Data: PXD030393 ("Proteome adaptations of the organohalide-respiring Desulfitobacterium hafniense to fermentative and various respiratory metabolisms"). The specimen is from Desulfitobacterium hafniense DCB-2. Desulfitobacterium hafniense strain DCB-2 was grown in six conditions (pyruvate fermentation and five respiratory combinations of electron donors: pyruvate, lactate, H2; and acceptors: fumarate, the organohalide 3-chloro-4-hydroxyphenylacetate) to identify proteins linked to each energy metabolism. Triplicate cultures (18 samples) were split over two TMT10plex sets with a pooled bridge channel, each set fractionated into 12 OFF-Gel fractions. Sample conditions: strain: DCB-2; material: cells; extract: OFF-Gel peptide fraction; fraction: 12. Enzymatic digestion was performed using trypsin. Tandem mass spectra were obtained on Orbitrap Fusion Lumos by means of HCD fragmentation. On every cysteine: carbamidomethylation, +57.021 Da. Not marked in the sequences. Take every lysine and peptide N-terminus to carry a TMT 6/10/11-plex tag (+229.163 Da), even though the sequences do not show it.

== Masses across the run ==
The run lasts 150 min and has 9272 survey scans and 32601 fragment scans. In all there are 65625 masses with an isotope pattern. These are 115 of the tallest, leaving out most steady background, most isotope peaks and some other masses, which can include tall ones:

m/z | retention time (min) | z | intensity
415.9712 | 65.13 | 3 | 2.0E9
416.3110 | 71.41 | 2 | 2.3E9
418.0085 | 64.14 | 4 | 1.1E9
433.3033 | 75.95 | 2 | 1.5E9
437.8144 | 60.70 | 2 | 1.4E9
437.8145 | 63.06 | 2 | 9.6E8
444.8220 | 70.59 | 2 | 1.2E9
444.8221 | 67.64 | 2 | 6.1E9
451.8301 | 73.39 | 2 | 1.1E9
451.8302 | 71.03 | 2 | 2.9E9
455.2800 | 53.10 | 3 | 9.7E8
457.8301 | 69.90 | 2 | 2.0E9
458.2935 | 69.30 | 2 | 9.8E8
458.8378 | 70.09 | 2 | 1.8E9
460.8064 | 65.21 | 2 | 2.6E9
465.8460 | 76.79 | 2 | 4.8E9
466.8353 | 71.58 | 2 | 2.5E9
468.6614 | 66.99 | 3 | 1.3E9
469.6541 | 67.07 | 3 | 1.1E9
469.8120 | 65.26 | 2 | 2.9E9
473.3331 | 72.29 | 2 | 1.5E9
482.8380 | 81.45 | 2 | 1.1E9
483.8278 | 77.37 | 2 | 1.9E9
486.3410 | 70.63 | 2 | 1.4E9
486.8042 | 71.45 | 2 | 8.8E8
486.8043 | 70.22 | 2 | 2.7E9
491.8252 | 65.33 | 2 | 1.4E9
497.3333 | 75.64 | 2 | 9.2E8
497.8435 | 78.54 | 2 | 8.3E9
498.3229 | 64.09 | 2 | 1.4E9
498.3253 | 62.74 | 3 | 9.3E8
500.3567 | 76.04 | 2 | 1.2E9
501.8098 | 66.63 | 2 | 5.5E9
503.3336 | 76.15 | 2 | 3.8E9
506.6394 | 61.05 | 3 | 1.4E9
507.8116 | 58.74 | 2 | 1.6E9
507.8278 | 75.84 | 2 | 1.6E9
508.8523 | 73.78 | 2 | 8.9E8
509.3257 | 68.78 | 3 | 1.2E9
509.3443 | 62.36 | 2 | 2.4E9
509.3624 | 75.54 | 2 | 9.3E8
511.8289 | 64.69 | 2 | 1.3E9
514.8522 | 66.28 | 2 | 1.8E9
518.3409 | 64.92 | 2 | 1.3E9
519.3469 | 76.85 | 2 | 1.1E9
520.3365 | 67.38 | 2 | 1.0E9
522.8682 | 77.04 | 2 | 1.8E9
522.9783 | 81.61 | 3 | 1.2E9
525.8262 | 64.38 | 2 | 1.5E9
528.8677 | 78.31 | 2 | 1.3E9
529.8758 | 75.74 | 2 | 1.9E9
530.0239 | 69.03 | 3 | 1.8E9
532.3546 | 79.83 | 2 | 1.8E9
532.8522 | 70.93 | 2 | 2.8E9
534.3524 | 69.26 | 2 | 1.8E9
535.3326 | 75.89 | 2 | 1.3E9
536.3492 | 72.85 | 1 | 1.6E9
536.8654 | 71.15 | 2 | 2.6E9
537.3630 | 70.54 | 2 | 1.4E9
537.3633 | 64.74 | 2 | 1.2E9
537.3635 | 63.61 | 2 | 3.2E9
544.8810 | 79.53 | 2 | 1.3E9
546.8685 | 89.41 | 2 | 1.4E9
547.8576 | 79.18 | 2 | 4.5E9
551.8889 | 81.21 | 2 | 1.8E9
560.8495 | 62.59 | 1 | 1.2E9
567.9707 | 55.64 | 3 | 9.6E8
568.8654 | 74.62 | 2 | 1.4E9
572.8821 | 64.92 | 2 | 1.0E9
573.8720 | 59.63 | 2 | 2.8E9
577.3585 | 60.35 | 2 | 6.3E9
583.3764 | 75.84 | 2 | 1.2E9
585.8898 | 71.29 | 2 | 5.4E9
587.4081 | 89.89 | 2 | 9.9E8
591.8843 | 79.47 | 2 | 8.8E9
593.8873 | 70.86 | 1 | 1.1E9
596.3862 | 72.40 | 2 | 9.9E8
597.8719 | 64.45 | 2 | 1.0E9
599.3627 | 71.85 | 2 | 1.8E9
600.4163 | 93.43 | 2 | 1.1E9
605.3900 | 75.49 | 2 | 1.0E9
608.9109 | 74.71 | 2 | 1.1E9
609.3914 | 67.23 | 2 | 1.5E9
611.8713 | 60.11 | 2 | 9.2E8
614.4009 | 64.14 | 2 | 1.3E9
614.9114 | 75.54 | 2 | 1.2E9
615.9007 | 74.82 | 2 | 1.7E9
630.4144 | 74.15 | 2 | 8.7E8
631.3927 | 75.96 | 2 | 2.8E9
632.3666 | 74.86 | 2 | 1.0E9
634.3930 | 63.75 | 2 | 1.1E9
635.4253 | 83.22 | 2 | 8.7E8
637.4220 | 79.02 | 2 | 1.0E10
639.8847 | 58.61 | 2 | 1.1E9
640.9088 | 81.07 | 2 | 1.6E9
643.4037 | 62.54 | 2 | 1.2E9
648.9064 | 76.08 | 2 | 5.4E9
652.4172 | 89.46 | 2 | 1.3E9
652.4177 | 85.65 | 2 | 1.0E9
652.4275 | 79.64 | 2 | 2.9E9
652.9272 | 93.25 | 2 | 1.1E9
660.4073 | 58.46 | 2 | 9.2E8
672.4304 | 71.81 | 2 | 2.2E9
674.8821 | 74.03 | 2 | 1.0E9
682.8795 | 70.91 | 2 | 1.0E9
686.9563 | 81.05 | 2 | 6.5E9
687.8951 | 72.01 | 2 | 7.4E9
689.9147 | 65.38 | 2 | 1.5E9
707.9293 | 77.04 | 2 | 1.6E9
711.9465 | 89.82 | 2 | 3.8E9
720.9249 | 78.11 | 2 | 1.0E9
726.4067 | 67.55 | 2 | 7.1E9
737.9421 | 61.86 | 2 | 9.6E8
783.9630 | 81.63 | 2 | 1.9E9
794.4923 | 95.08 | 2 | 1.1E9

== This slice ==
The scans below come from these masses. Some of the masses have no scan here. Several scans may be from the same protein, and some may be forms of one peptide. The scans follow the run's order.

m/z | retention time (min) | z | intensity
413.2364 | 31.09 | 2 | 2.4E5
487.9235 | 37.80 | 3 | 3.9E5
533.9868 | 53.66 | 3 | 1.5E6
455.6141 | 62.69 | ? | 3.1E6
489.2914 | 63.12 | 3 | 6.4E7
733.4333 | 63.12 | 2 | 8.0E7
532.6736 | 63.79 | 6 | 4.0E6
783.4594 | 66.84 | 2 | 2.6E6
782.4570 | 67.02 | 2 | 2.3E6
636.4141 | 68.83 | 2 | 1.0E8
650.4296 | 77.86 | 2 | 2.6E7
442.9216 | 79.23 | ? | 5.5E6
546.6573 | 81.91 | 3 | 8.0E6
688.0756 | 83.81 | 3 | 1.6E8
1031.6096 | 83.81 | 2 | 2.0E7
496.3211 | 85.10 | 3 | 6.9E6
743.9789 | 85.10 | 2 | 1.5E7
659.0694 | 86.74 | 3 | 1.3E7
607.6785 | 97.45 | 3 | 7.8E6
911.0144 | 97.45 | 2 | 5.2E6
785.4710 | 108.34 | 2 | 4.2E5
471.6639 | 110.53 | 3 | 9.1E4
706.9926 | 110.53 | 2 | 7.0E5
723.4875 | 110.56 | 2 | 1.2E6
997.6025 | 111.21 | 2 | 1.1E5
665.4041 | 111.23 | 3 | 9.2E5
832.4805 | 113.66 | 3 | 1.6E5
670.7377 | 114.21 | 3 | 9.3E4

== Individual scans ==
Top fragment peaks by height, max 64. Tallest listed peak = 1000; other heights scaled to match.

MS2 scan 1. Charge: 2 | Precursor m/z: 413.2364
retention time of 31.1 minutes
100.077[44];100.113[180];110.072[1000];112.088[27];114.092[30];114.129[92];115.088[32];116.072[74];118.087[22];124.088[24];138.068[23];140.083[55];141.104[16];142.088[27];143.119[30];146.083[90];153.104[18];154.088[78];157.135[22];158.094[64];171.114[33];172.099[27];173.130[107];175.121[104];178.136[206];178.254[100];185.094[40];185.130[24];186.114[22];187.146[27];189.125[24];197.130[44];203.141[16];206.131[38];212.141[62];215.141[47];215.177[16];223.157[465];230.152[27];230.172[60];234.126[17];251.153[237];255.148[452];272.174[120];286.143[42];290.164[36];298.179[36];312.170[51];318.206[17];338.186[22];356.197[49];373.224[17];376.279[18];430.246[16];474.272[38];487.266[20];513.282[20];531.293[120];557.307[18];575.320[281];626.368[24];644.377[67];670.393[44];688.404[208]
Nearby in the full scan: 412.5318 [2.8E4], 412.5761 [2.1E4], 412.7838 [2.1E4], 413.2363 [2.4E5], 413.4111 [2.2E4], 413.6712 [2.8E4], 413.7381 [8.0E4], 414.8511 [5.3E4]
Best match: no confident match

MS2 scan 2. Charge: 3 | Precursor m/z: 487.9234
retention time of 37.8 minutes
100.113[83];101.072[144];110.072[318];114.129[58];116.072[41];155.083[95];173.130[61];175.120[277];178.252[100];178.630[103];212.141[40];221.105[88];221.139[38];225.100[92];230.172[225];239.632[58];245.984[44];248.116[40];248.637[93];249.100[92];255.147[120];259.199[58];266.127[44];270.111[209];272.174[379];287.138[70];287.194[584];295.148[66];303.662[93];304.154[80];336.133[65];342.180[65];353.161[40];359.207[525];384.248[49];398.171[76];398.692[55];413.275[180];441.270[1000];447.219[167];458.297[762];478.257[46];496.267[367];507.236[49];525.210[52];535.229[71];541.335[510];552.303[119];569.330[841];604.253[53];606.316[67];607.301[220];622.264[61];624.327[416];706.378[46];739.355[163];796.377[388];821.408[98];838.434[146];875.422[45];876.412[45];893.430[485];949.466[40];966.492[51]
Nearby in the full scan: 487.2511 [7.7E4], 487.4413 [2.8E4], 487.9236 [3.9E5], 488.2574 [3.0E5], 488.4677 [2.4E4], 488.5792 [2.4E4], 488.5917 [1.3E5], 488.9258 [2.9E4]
Best match: GPGQPGDQHSPR
Confidence in the match: confident
Peak annotations:
imm Q	101.072
imm H	110.072
internal PG	155.083
y1	175.120
internal HS	225.100
intact tag	230.172
y4-H2O²⁺	239.632
y4²⁺	248.637
y2-NH3	255.147
a1	259.199
internal QH	266.127
internal PGD	270.111
y2	272.174
b1	287.194
y5-H2O²⁺	303.662
y5-NH3²⁺	304.154
y3-NH3	342.180
internal QHS	353.161
y3	359.207
b2	384.248
internal QPGD	398.171
y7²⁺	398.692
a3	413.275
b3	441.270
y8²⁺	447.219
y4-H2O	478.257
y4	496.267
internal PGDQH	535.229
a4	541.335
b4-NH3	552.303
b4	569.330
y5-H2O	606.316
y5-NH3	607.301
internal PGDQHS	622.264
y5	624.327
b6-NH3	706.378
y6	739.355
y7	796.377
b7-NH3	821.408
b7	838.434
y8-H2O	875.422
y8-NH3	876.412
y8	893.430
b8-NH3	949.466
b8	966.492

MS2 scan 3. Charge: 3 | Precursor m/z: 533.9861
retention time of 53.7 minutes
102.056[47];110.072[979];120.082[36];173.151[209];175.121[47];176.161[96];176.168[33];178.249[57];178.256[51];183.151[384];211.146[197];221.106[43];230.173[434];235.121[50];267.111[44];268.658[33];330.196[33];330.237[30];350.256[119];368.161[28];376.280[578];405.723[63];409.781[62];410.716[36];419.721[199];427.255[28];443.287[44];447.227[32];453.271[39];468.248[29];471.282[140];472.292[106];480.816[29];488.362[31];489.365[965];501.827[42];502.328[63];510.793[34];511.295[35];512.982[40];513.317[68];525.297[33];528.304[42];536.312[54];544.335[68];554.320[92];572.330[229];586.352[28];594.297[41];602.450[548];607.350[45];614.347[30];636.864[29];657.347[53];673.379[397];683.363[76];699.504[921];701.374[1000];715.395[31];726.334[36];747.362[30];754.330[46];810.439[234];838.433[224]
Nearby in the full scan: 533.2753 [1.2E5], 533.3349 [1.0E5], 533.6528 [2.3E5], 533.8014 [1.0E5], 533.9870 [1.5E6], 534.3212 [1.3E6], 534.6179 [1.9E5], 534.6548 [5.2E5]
Best match: not identified

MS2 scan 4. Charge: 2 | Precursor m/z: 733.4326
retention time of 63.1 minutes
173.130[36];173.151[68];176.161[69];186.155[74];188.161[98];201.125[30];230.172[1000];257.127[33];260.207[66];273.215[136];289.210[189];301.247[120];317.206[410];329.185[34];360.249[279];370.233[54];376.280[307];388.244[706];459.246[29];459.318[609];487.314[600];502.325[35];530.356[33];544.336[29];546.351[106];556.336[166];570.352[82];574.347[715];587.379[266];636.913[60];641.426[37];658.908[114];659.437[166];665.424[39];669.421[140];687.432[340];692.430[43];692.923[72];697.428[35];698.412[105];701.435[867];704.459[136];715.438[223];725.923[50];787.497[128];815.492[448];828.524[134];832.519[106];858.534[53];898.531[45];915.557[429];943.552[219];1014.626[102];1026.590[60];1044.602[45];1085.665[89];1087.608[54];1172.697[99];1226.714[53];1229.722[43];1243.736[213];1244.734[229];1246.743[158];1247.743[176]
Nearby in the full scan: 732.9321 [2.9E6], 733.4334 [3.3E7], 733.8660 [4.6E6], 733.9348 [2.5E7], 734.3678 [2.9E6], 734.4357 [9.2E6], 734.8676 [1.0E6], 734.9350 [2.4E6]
Best match: SAVSLQQM(+15.99)K
Confidence in the match: confident
Peak annotations:
internal SL-CO	173.130
internal SL	201.125
intact tag	230.172
internal QQ	257.127
a1	289.210
b1	317.206
internal SLQ	329.185
a2	360.249
b2-H2O	370.233
y1	376.280
b2	388.244
a3	459.318
b3	487.314
a4	546.351
b4-H2O	556.336
b4	574.347
y3-CH4SO	587.379
a5	659.437
b5-H2O	669.421
b5	687.432
precursor-CH4SO²⁺	701.435
y4-CH4SO	715.438
a6	787.497
b6	815.492
y5-CH4SO	828.524
a7	915.557
b7	943.552
y7-CH4SO	1014.626
b8-CH4SO	1026.590
y8-CH4SO	1085.665

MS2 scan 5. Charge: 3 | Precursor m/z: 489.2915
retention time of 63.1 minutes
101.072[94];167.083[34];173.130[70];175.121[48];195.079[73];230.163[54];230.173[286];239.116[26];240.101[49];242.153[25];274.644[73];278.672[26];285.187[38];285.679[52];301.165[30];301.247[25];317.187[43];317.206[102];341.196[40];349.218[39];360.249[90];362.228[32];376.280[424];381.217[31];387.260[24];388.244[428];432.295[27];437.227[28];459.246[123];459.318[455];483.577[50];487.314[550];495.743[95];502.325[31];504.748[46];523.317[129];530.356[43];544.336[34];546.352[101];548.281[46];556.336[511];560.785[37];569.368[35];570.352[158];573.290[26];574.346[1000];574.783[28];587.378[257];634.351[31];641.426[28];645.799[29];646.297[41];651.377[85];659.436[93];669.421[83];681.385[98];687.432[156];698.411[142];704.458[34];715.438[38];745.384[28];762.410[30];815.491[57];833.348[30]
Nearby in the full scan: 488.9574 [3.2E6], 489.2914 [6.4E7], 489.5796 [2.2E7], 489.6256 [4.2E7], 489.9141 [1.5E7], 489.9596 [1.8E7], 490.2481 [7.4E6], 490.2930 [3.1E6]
Same neutral mass as scan 4, at another charge and at about the same time. Recurring here: scan 4's b1, b2, b3, b4, b5, b6 and y1.
Best match: SAVSLQQM(+15.99)K
Confidence in the match: confident
Peak annotations:
imm Q	101.072
intact tag	230.173
internal LQ	242.153
b1	317.206
a2	360.249
y1	376.280
b2	388.244
a3	459.318
b3	487.314
y2	523.317
a4	546.352
b4-H2O	556.336
b4	574.346
y3-CH4SO	587.378
y3-NH3	634.351
y3	651.377
a5	659.436
b5-H2O	669.421
b5	687.432
y4-CH4SO	715.438
y4-NH3	762.410
b6	815.491

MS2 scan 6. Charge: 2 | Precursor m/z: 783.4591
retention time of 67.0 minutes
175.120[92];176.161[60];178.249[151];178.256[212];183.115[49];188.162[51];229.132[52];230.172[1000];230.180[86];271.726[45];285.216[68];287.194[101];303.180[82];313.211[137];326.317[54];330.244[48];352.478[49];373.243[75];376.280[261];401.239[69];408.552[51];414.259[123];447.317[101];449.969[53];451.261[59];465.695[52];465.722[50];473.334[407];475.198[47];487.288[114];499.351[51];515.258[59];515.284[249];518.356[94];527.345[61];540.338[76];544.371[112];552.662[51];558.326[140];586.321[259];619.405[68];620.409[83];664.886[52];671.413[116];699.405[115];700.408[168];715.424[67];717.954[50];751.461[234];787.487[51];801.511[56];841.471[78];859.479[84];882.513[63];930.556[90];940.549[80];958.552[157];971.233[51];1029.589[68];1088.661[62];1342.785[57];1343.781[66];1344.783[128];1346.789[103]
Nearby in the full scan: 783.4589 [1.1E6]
Best match: GNNAIM(+15.99)VTAAK with an M+2 precursor
Confidence in the match: confident
Peak annotations:
intact tag	230.172
b1	287.194
a2	373.243
y1	376.280
b2	401.239
y2	447.317
a3	487.288
b3	515.284
y3	518.356
a4	558.326
b4	586.321
y4	619.405
y4 iso1	620.409
a5	671.413
b5	699.405
b5 iso1	700.408
y6-CH4SO	801.511

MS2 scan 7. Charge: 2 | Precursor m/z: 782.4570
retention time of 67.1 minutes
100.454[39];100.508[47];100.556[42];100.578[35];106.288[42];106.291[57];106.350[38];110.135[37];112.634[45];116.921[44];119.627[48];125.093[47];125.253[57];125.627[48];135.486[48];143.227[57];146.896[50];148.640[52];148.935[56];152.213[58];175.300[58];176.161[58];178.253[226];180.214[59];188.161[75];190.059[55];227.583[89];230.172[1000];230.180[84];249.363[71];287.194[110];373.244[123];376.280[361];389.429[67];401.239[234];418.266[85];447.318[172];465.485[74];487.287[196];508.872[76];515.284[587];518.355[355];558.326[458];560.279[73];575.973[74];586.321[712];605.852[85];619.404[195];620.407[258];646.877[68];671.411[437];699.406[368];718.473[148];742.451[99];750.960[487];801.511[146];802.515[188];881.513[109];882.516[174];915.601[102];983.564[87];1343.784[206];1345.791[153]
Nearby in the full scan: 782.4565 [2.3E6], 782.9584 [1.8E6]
Best match: GNNAIM(+15.99)VTAAK
Confidence in the match: confident
Peak annotations:
intact tag	230.172
b1	287.194
a2	373.244
y1	376.280
b2	401.239
y2	447.318
a3	487.287
b3	515.284
y3	518.355
a4	558.326
b4	586.321
y4	619.404
a5	671.411
b5	699.406
y5	718.473
y6-CH4SO	801.511
b7-CH4SO	881.513

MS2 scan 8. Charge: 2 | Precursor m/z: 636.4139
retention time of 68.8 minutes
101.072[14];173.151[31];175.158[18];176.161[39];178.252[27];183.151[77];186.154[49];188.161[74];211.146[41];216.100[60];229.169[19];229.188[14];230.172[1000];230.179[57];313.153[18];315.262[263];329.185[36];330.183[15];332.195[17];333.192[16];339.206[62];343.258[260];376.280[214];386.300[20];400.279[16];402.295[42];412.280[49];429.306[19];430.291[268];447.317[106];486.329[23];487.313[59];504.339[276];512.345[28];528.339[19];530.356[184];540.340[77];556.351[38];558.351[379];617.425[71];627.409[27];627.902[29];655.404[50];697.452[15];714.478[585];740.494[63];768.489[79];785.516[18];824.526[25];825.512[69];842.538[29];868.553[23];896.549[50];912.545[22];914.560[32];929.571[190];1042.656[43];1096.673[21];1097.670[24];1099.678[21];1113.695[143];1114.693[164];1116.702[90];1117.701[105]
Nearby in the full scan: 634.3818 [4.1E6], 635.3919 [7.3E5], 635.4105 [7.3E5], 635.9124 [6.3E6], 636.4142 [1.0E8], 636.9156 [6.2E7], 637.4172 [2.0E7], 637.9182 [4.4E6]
Best match: ISQPIQK
Confidence in the match: confident
Peak annotations:
imm Q	101.072
internal PI-CO	183.151
internal PI	211.146
internal SQ	216.100
intact tag	230.172
internal SQP	313.153
a1	315.262
internal QPI	339.206
b1	343.258
y1	376.280
a2	402.295
b2-H2O	412.280
b2	430.291
y2-H2O	486.329
y2-NH3	487.313
y2	504.339
a3	530.356
b3-H2O	540.340
b3	558.351
y3	617.425
precursor-H2O²⁺	627.409
precursor-NH3²⁺	627.902
b4	655.404
y4-NH3	697.452
y4	714.478
a5	740.494
b5	768.489
y5-NH3	825.512
y5	842.538
a6	868.553
b6	896.549
y6-NH3	912.545
y6	929.571

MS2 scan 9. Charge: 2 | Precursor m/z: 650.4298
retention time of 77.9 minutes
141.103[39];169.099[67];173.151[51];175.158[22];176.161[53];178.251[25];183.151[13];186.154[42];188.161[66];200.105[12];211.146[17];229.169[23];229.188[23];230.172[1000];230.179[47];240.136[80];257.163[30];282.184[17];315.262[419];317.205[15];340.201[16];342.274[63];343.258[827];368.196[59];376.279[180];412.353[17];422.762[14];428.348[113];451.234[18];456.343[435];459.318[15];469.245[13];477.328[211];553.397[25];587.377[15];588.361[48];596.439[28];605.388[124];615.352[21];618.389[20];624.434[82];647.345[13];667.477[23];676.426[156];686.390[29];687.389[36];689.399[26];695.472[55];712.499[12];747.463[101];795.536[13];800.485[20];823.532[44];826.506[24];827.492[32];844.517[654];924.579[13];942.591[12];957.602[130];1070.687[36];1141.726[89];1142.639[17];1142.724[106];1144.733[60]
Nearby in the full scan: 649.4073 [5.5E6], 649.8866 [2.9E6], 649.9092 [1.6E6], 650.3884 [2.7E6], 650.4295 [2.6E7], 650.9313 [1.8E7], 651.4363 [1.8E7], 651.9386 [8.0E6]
Best match: LLPAAQTK
Confidence in the match: confident
Peak annotations:
internal PA-CO	141.103
internal PA	169.099
internal LP-CO	183.151
internal AQ	200.105
internal LP	211.146
intact tag	230.172
internal PAA	240.136
internal LPA	282.184
a1	315.262
b1	343.258
internal PAAQ	368.196
y1	376.279
y6²⁺	422.762
a2	428.348
b2	456.343
y2-H2O	459.318
internal PAAQT	469.245
y2	477.328
b3	553.397
y3-H2O	587.377
y3-NH3	588.361
a4	596.439
y3	605.388
b4	624.434
a5	667.477
y4	676.426
b5	695.472
y5	747.463
a6	795.536
b6	823.532
y6-H2O	826.506
y6-NH3	827.492
y6	844.517
b7	924.579
y7	957.602

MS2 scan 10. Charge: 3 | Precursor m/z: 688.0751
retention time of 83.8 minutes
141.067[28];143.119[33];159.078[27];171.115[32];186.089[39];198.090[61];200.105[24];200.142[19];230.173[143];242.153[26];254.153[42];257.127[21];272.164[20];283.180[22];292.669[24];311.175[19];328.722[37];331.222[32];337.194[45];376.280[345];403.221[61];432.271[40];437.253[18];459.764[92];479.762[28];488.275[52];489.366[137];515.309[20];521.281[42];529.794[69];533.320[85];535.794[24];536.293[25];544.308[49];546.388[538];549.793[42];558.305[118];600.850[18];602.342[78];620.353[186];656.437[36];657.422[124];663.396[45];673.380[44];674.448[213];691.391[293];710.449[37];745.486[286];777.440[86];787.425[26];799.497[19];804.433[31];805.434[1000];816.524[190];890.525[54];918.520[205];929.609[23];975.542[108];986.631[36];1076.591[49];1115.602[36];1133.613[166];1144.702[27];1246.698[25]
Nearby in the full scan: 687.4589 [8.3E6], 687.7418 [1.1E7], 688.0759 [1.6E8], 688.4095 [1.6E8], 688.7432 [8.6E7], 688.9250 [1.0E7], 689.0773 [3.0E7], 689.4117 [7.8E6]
Best match: TTTSANIGTGLAAQGLK
Confidence in the match: confident
Peak annotations:
internal SA-H2O	141.067
internal IG-CO	143.119
internal SA	159.078
internal IG	171.115
internal AN	186.089
internal AQ	200.105
intact tag	230.173
internal GLA	242.153
internal IGT-H2O	254.153
internal AQG	257.127
internal IGT	272.164
b1	331.222
y1	376.280
b2	432.271
y2	489.366
b3-H2O	515.309
b3	533.320
y3	546.388
b4-H2O	602.342
b4	620.353
y4-H2O	656.437
y4-NH3	657.422
a5	663.396
b5-H2O	673.380
y4	674.448
b5	691.391
y5	745.486
a6	777.440
b6-H2O	787.425
y6-NH3	799.497
b6	805.434
y6	816.524
a7	890.525
b7	918.520
y7	929.609
b8	975.542
y8	986.631
b9	1076.591
b10-H2O	1115.602
b10	1133.613
y10	1144.702
b11	1246.698

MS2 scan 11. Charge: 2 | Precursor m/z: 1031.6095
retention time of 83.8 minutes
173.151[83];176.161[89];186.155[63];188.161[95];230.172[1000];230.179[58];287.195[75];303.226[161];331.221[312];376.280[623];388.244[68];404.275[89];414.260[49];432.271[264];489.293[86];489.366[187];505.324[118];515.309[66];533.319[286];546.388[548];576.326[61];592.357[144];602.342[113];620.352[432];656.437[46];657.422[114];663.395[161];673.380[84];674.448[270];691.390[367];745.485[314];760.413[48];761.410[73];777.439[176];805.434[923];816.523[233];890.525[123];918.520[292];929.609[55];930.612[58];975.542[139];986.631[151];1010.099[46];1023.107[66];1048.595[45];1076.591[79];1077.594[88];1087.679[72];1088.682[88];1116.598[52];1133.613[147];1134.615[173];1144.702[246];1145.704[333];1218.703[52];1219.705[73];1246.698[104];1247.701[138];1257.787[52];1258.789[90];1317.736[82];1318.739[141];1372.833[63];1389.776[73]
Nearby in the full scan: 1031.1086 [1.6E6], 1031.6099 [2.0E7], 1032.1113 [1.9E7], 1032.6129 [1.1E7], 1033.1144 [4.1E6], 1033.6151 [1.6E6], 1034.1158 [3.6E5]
The same neutral mass as scan 10, in a different charge state and at about the same time. The peaks in common include that scan's y2, y3, y4, y5, y6, y7, y8 and y10.
Best match: TTTSANIGTGLAAQGLK
Confidence in the match: confident
Peak annotations:
intact tag	230.172
a1	303.226
b1	331.221
y1	376.280
a2	404.275
b2-H2O	414.260
b2	432.271
y2	489.366
a3	505.324
b3-H2O	515.309
b3	533.319
y3	546.388
a4	592.357
b4-H2O	602.342
b4	620.352
y4-H2O	656.437
y4-NH3	657.422
a5	663.395
b5-H2O	673.380
y4	674.448
b5	691.390
y5	745.485
a6	777.439
b6	805.434
y6	816.523
a7	890.525
b7	918.520
y7	929.609
y7 iso1	930.612
b8	975.542
y8	986.631
precursor-NH3²⁺	1023.107
a9	1048.595
b9	1076.591
b9 iso1	1077.594
y9	1087.679
y9 iso1	1088.682
b10	1133.613
b10 iso1	1134.615
y10	1144.702
y10 iso1	1145.704
a11	1218.703
a11 iso1	1219.705
b11	1246.698
b11 iso1	1247.701
y11	1257.787
b12	1317.736

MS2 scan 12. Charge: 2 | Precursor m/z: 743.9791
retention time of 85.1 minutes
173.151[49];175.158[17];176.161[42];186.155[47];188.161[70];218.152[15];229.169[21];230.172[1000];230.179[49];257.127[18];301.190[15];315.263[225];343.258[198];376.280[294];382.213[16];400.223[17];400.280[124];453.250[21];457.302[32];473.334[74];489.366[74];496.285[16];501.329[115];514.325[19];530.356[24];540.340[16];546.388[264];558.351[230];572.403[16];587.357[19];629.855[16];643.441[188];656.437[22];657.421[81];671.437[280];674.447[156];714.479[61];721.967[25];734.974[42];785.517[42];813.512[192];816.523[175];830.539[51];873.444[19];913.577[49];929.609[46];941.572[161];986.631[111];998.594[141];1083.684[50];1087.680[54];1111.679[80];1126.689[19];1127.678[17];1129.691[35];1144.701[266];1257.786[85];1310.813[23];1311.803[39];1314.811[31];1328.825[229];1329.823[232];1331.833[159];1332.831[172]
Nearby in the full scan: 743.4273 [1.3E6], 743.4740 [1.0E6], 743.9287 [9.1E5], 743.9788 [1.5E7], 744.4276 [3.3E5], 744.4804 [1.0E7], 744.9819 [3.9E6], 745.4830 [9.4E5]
Relative to scan 10, this peptide measures about 575.26 Da lighter. Shared peaks include scan 10's y1, y2, y3, y4, y6, y7, y8 and y10. Moved by the same mass: that scan's b7 to 343.258 (b1 here), b8 to 400.280 (b2 here), b9 to 501.329 (b3 here), b10 to 558.351 (b4 here), b11 to 671.437 (b5 here).
Best match: IGTGLAAQGLK
Confidence in the match: confident
Peak annotations:
intact tag	230.172
internal AQG	257.127
a1	315.263
b1	343.258
y1	376.280
b2	400.280
a3	473.334
y2	489.366
b3	501.329
a4	530.356
b4-H2O	540.340
y3	546.388
b4	558.351
a5	643.441
y4-H2O	656.437
y4-NH3	657.421
b5	671.437
y4	674.447
precursor-H2O²⁺	734.974
a7	785.517
b7	813.512
y6	816.523
a8	913.577
y7	929.609
b8	941.572
y8	986.631
b9	998.594
a10	1083.684
y9	1087.680
b10	1111.679
y10-H2O	1126.689
y10-NH3	1127.678
y10	1144.701

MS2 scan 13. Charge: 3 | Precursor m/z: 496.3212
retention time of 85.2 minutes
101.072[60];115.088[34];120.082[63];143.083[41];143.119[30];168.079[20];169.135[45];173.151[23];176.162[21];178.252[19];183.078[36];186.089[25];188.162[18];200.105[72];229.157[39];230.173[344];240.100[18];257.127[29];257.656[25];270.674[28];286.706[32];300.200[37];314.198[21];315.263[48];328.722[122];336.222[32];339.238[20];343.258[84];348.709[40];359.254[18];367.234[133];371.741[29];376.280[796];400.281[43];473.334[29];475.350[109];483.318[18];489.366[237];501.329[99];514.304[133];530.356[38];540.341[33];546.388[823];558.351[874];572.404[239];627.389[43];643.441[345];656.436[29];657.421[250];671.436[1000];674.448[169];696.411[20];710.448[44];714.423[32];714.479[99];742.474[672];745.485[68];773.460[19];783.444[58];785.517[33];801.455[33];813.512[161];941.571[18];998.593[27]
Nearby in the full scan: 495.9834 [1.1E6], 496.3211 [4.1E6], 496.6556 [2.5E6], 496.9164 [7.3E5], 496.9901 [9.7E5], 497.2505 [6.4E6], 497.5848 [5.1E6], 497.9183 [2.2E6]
The same neutral mass as scan 12, in a different charge state and at about the same time. Shared peaks include scan 12's b5, b7, b8, b9, y1, y2, y3 and y4.
Best match: IGTGLAAQGLK
Confidence in the match: confident
Peak annotations:
imm Q	101.072
internal AA-CO	115.088
internal AA	143.083
internal QG	186.089
internal AQ	200.105
intact tag	230.173
internal AQG	257.127
a1	315.263
b1	343.258
y1-NH3	359.254
y1	376.280
b2	400.281
a3	473.334
b3-H2O	483.318
y2	489.366
b3	501.329
a4	530.356
b4-H2O	540.341
y3	546.388
b4	558.351
a5	643.441
y4-H2O	656.436
y4-NH3	657.421
b5	671.436
y4	674.448
a6	714.479
b6	742.474
y5	745.485
a7	785.517
b7	813.512
b8	941.571
b9	998.593

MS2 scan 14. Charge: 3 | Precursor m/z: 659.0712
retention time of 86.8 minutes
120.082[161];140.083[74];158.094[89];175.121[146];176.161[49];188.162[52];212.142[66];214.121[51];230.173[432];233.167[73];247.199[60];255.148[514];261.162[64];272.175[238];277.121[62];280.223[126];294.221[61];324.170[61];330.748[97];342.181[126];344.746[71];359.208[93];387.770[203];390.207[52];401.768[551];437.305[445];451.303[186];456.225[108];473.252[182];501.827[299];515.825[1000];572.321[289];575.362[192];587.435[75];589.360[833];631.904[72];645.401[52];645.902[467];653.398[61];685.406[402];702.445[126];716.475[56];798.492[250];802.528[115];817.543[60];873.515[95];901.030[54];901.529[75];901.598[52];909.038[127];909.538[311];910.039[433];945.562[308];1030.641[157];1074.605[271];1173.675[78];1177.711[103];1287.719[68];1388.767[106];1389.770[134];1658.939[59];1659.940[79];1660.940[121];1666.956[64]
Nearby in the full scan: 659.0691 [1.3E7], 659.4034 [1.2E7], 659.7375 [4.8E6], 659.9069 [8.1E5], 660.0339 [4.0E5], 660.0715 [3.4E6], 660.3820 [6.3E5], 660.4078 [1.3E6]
Best match: KTNVEFIIVNSPR
Confidence in the match: confident
Peak annotations:
imm F	120.082
y1-NH3	158.094
y1	175.121
internal NV	214.121
intact tag	230.173
internal FI-CO	233.167
y2-NH3	255.148
internal FI	261.162
y2	272.175
internal EF	277.121
b1²⁺	294.221
y3-NH3	342.181
b2²⁺	344.746
y3	359.208
internal EFI	390.207
b3²⁺	401.768
b4²⁺	451.303
y4-NH3	456.225
y4	473.252
b5²⁺	515.825
y5	572.321
b1	587.435
b6²⁺	589.360
b7²⁺	645.902
precursor-NH3³⁺	653.398
y6	685.406
b8²⁺	702.445
y7	798.492
b3	802.528
b4	901.598
y8	945.562
b5	1030.641
y9	1074.605
y10	1173.675
b6	1177.711
y11	1287.719
y12	1388.767
y12 iso1	1389.770

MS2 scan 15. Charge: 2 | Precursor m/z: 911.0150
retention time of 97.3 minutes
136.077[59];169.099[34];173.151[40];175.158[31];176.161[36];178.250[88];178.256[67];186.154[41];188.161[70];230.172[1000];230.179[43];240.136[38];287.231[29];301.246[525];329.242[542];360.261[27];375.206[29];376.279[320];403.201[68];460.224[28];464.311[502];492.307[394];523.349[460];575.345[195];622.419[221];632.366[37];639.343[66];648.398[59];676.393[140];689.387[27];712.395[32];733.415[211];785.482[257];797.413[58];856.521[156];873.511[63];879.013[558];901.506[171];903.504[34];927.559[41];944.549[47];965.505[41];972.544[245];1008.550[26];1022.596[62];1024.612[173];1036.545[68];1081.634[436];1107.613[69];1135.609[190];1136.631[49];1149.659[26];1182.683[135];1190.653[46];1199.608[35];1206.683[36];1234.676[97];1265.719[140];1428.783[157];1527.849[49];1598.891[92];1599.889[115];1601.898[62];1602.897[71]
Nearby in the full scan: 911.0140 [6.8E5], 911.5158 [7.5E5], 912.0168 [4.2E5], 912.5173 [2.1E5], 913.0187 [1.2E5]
Best match: VYM(+15.99)TGPAAYVFK
Confidence in the match: confident
Peak annotations:
imm Y	136.077
internal PA	169.099
intact tag	230.172
internal PAA	240.136
a1	301.246
b1	329.242
y1	376.279
internal PAAY	403.201
a2	464.311
b2	492.307
y2	523.349
b3-CH4SO	575.345
y3	622.419
b3	639.343
b4-CH4SO	676.393
b5-CH4SO	733.415
y4	785.482
b5	797.413
y5	856.521
precursor-CH4SO²⁺	879.013
b7-CH4SO	901.506
y6	927.559
b7	965.505
b8-CH4SO	972.544
a8	1008.550
y7	1024.612
b8	1036.545
y8	1081.634
b9-CH4SO	1135.609
y9	1182.683
b9	1199.608
b10-CH4SO	1234.676
y10-CH4SO	1265.719
y11-CH4SO	1428.783

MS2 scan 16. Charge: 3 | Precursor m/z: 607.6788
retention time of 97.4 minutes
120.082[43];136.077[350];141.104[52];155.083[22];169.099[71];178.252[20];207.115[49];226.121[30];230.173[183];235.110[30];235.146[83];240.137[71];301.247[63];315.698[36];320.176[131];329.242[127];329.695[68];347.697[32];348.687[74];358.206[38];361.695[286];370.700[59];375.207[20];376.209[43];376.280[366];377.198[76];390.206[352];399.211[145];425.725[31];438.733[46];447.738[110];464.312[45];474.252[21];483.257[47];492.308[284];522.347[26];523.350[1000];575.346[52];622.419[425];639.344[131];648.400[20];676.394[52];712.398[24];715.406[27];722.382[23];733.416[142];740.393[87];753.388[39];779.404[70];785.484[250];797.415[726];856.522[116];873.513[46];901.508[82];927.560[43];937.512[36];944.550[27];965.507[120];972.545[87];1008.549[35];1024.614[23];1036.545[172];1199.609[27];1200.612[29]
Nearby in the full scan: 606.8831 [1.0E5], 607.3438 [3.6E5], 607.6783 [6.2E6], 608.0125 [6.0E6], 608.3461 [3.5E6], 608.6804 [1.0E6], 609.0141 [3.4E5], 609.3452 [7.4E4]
The same neutral mass as scan 15, in a different charge state and at about the same time. The peaks in common include that scan's b9, y1, y2, y3, y4, y5, y6 and y7.
Best match: VYM(+15.99)TGPAAYVFK
Confidence in the match: confident
Peak annotations:
imm F	120.082
imm Y	136.077
internal PA-CO	141.104
internal GP	155.083
internal PA	169.099
internal AY-CO	207.115
internal GPA	226.121
intact tag	230.173
internal AY	235.110
internal PAA	240.137
a1	301.247
b1	329.242
y1	376.280
a2	464.312
b2	492.308
y2	523.350
b3-CH4SO	575.346
y3	622.419
b3	639.344
b4-CH4SO	676.394
a4	712.398
b4-H2O	722.382
b5-CH4SO	733.416
b4	740.393
b5-H2O	779.404
y4	785.484
b5	797.415
y5	856.522
b7-CH4SO	901.508
y6	927.560
a7	937.512
b7	965.507
b8-CH4SO	972.545
a8	1008.549
y7	1024.614
b8	1036.545
b9	1199.609
b9 iso1	1200.612

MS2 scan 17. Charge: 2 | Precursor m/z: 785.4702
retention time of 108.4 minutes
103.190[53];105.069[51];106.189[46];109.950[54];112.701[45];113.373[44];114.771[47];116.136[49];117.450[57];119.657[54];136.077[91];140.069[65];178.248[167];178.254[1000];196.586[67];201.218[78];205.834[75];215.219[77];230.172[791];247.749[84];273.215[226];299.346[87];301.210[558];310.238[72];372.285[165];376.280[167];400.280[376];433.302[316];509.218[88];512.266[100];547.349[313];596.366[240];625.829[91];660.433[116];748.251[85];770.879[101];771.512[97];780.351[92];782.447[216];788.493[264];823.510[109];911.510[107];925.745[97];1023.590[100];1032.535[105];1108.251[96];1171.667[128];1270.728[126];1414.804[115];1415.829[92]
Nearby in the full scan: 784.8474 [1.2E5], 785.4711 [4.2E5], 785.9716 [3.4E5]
Best match: AVFLQWYGK
Confidence in the match: confident
Peak annotations:
imm Y	136.077
intact tag	230.172
a1	273.215
b1	301.210
a2	372.285
y1	376.280
b2	400.280
y2	433.302
b3	547.349
y3	596.366
b4	660.433
y4	782.447
b5	788.493
y6	1023.590

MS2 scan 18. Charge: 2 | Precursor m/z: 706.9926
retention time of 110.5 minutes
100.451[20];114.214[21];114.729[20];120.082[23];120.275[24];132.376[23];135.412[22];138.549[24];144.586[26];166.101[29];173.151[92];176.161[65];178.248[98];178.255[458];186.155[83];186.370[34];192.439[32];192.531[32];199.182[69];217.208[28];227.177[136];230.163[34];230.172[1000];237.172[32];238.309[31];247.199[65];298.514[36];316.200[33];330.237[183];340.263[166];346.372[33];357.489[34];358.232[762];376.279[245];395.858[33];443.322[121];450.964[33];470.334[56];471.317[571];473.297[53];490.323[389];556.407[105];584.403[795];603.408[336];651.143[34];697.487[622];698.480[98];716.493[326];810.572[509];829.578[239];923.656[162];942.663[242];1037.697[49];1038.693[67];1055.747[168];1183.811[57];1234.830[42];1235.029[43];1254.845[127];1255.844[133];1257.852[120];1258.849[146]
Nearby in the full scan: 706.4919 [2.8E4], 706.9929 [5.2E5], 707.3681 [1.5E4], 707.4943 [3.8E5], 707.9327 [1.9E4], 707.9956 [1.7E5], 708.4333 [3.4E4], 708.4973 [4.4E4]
Best match: QLLLLINK
Confidence in the match: confident
Peak annotations:
internal LL-CO	199.182
internal LL	227.177
intact tag	230.172
a1	330.237
internal LLL	340.263
b1	358.232
y1	376.279
a2	443.322
b2	471.317
y2-NH3	473.297
y2	490.323
a3	556.407
b3	584.403
y3	603.408
b4	697.487
precursor-NH3²⁺	698.480
y4	716.493
b5	810.572
y5	829.578
b6	923.656
y6	942.663
b7	1037.697
y7	1055.747

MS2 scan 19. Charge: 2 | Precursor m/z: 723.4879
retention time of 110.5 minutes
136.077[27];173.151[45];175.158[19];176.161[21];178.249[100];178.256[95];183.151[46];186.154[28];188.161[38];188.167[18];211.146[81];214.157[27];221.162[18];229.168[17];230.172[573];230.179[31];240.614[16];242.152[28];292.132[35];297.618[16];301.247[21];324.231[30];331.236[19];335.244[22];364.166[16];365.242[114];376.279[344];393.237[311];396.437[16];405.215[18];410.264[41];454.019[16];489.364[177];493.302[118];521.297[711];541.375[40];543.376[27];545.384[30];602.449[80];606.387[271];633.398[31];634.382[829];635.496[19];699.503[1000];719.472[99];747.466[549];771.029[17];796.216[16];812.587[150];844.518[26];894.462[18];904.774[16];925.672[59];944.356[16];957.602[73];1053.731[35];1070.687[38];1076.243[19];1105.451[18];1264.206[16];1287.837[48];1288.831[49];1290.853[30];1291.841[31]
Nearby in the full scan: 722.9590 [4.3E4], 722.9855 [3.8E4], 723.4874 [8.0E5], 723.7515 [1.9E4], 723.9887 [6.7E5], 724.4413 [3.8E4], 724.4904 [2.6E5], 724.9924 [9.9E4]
Best match: YQLIPLIK
Confidence in the match: confident
Peak annotations:
imm Y	136.077
internal IP-CO	183.151
internal IP	211.146
internal QL-CO	214.157
intact tag	230.172
internal QL	242.152
internal LIP	324.231
a1	365.242
y1	376.279
b1	393.237
y2	489.364
a2	493.302
b2	521.297
y3	602.449
a3	606.387
b3	634.382
y4	699.503
a4	719.472
b4	747.466
y5	812.587
b5	844.518
y6	925.672
b6	957.602
y7	1053.731
b7	1070.687

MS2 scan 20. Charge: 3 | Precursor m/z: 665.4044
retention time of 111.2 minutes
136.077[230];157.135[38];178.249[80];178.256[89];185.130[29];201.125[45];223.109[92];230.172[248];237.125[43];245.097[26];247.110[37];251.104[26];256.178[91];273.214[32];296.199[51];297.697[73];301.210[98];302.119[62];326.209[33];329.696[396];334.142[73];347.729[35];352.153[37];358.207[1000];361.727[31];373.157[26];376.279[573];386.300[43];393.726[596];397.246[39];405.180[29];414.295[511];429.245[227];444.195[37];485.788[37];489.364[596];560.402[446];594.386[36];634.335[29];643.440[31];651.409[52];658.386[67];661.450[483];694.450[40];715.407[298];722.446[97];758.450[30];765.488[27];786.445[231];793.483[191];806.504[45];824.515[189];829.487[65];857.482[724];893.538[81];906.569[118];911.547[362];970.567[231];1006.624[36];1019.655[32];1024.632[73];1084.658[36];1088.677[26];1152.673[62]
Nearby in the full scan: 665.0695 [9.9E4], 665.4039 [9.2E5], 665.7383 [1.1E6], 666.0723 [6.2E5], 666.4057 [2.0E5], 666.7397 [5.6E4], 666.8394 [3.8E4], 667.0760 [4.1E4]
Best match: ALPM(+15.99)GAALLSYTALK
Confidence in the match: confident
Peak annotations:
imm Y	136.077
internal AL-CO	157.135
internal AL	185.130
internal LS	201.125
internal SY-CO	223.109
intact tag	230.172
internal PM(+15.99)	245.097
internal SY	251.104
a1	273.214
b1	301.210
internal PM(+15.99)G	302.119
internal SYT-H2O	334.142
internal SYT	352.153
internal PM(+15.99)GA	373.157
y1	376.279
a2	386.300
b2	414.295
internal PM(+15.99)GAA	444.195
y2	489.364
y3	560.402
b4-CH4SO	594.386
y4-H2O	643.440
b5-CH4SO	651.409
b4	658.386
y4	661.450
b5	715.407
b6-CH4SO	722.446
a6	758.450
b6	786.445
b7-CH4SO	793.483
y5-H2O	806.504
y5	824.515
a7	829.487
b7	857.482
y6-H2O	893.538
b8-CH4SO	906.569
y6	911.547
b8	970.567
y7-H2O	1006.624
b9-CH4SO	1019.655
y7	1024.632
b10-H2O	1152.673

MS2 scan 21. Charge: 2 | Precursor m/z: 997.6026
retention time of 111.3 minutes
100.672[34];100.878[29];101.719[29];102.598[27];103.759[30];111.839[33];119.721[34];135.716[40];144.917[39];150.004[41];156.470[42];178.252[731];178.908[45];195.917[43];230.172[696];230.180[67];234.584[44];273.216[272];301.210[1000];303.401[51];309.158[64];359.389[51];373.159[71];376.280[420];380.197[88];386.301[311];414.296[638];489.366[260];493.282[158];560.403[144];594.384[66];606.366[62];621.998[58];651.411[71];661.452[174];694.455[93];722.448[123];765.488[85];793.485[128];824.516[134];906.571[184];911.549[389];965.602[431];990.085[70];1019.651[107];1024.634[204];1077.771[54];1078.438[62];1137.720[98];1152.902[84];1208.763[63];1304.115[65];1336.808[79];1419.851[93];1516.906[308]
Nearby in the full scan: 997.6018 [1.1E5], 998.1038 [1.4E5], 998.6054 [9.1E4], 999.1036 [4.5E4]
Same neutral mass as scan 20, at another charge and at about the same time. Recurring here: scan 20's b2, y1, y2, y3, y4, y5, y6 and y7.
Best match: ALPM(+15.99)GAALLSYTALK
Confidence in the match: confident
Peak annotations:
intact tag	230.172
a1	273.216
b1	301.210
internal PM(+15.99)GA	373.159
y1	376.280
a2	386.301
b2	414.296
y2	489.366
y3	560.403
b4-CH4SO	594.384
b5-CH4SO	651.411
y4	661.452
b6-CH4SO	722.448
b7-CH4SO	793.485
y5	824.516
b8-CH4SO	906.571
y6	911.549
precursor-CH4SO²⁺	965.602
b9-CH4SO	1019.651
y7	1024.634
y8	1137.720
y9	1208.763
y11	1336.808
y12-CH4SO	1419.851
y13-CH4SO	1516.906

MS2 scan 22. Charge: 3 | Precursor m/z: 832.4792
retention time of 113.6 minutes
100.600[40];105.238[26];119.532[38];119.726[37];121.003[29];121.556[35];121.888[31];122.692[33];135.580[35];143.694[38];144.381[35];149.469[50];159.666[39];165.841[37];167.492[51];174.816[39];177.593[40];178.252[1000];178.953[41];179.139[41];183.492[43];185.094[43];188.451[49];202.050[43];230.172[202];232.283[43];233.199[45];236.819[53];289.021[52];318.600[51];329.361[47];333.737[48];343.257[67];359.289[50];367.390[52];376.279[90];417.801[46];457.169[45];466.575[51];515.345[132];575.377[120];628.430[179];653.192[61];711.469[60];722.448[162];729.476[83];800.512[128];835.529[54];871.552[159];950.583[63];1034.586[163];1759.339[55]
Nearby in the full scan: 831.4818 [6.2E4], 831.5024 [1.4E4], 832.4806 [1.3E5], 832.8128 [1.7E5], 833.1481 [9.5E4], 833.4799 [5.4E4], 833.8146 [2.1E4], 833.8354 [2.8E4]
Best match: no peptide assigned

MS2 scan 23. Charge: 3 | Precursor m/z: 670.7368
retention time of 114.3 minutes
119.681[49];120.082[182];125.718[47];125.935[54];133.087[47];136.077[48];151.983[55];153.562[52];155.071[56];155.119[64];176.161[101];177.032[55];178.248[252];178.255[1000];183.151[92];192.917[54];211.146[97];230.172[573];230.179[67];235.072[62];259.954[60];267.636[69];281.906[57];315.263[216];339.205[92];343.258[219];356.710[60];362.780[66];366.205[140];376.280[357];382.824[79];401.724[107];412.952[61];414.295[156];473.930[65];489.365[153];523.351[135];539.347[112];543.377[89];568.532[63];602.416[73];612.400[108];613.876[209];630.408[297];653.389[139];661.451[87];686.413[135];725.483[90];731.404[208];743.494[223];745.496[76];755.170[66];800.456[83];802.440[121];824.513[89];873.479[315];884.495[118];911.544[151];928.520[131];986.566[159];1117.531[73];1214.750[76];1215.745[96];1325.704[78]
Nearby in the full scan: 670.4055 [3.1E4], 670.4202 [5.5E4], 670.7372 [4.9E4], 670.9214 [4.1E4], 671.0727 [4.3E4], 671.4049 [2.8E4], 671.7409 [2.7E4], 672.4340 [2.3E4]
Against scan 20, the neutral mass is about 16.00 Da heavier. The peaks in common include scan 20's b2, y1, y2, y4, y5 and y6. Shifted by that mass: scan 20's b5 to 731.404, b6 to 802.440, b7 to 873.479, b8 to 986.566.
Best match: ALP(+15.99)M(+15.99)GAALLSYTALK
Confidence in the match: likely
Peak annotations:
imm Y	136.077
intact tag	230.172
y1	376.280
b2	414.295
y2	489.365
y3-NH3	543.377
y4	661.451
b5	731.404
b6	802.440
y5	824.513
b7	873.479
y6	911.544
b8	986.566

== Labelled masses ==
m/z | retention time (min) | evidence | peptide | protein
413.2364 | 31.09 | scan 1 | unknown | -
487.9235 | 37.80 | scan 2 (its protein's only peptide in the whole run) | GPGQPGDQHSPR | Uncharacterized protein (B8FYH7) (rests on one peptide)
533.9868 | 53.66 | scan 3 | unknown | -
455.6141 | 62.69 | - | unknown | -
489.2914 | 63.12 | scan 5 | SAVSLQQM(+15.99)K | Septum site-determining protein MinD (B8FUT1)
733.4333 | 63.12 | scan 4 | SAVSLQQM(+15.99)K | Septum site-determining protein MinD (B8FUT1)
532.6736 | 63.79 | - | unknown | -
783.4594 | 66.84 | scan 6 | GNNAIM(+15.99)VTAAK with an M+2 precursor | Serine/threonine protein kinase (B8FRF8)
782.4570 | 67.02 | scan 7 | GNNAIM(+15.99)VTAAK | Serine/threonine protein kinase (B8FRF8)
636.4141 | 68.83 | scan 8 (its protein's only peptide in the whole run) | ISQPIQK | Methyl-accepting chemotaxis sensory transducer (B8G0T2) (rests on one peptide)
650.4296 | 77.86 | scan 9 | LLPAAQTK | Septum site-determining protein MinD (B8FUT1)
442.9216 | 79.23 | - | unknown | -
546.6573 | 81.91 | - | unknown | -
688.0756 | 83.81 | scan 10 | TTTSANIGTGLAAQGLK | Septum site-determining protein MinD (B8FUT1)
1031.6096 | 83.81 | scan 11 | TTTSANIGTGLAAQGLK | Septum site-determining protein MinD (B8FUT1)
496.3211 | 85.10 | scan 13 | IGTGLAAQGLK | Septum site-determining protein MinD (B8FUT1)
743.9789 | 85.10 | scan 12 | IGTGLAAQGLK | Septum site-determining protein MinD (B8FUT1)
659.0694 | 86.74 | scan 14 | KTNVEFIIVNSPR | dapF
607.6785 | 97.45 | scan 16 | VYM(+15.99)TGPAAYVFK | dapF
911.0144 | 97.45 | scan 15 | VYM(+15.99)TGPAAYVFK | dapF
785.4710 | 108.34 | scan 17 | AVFLQWYGK | Serine/threonine protein kinase (B8FRF8)
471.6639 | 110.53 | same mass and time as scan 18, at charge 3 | QLLLLINK | Serine/threonine protein kinase (B8FRF8)
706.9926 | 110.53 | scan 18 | QLLLLINK | Serine/threonine protein kinase (B8FRF8)
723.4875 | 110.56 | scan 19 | YQLIPLIK | Serine/threonine protein kinase (B8FRF8)
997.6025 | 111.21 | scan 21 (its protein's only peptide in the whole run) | ALPM(+15.99)GAALLSYTALK | Amidohydrolase (B8FUG1) (rests on one peptide)
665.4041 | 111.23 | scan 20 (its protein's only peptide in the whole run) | ALPM(+15.99)GAALLSYTALK | Amidohydrolase (B8FUG1) (rests on one peptide)
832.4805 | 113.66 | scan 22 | unknown | -
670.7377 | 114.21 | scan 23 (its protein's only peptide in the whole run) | ALP(+15.99)M(+15.99)GAALLSYTALK (uncertain) | Amidohydrolase (B8FUG1), if the peptide is right (rests on one peptide)

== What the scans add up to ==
- Scans 4, 5, 9, 10, 11, 12 and 13: 4 peptides of Septum site-determining protein MinD (Dhaf_4346, B8FUT1). These scans cover residues 17-33, 85-92 and 95-103 of its 264 residues.
- Scans 6, 7, 17, 18 and 19: 4 peptides of Serine/threonine protein kinase (Dhaf_2036, B8FRF8). These scans cover residues 64-74, 165-172, 269-276 and 306-314 of its 709 residues.
- Scans 14, 15 and 16: 2 peptides of Diaminopimelate epimerase (dapF, B8FSD4). These scans cover residues 194-206 and 263-274 of its 283 residues.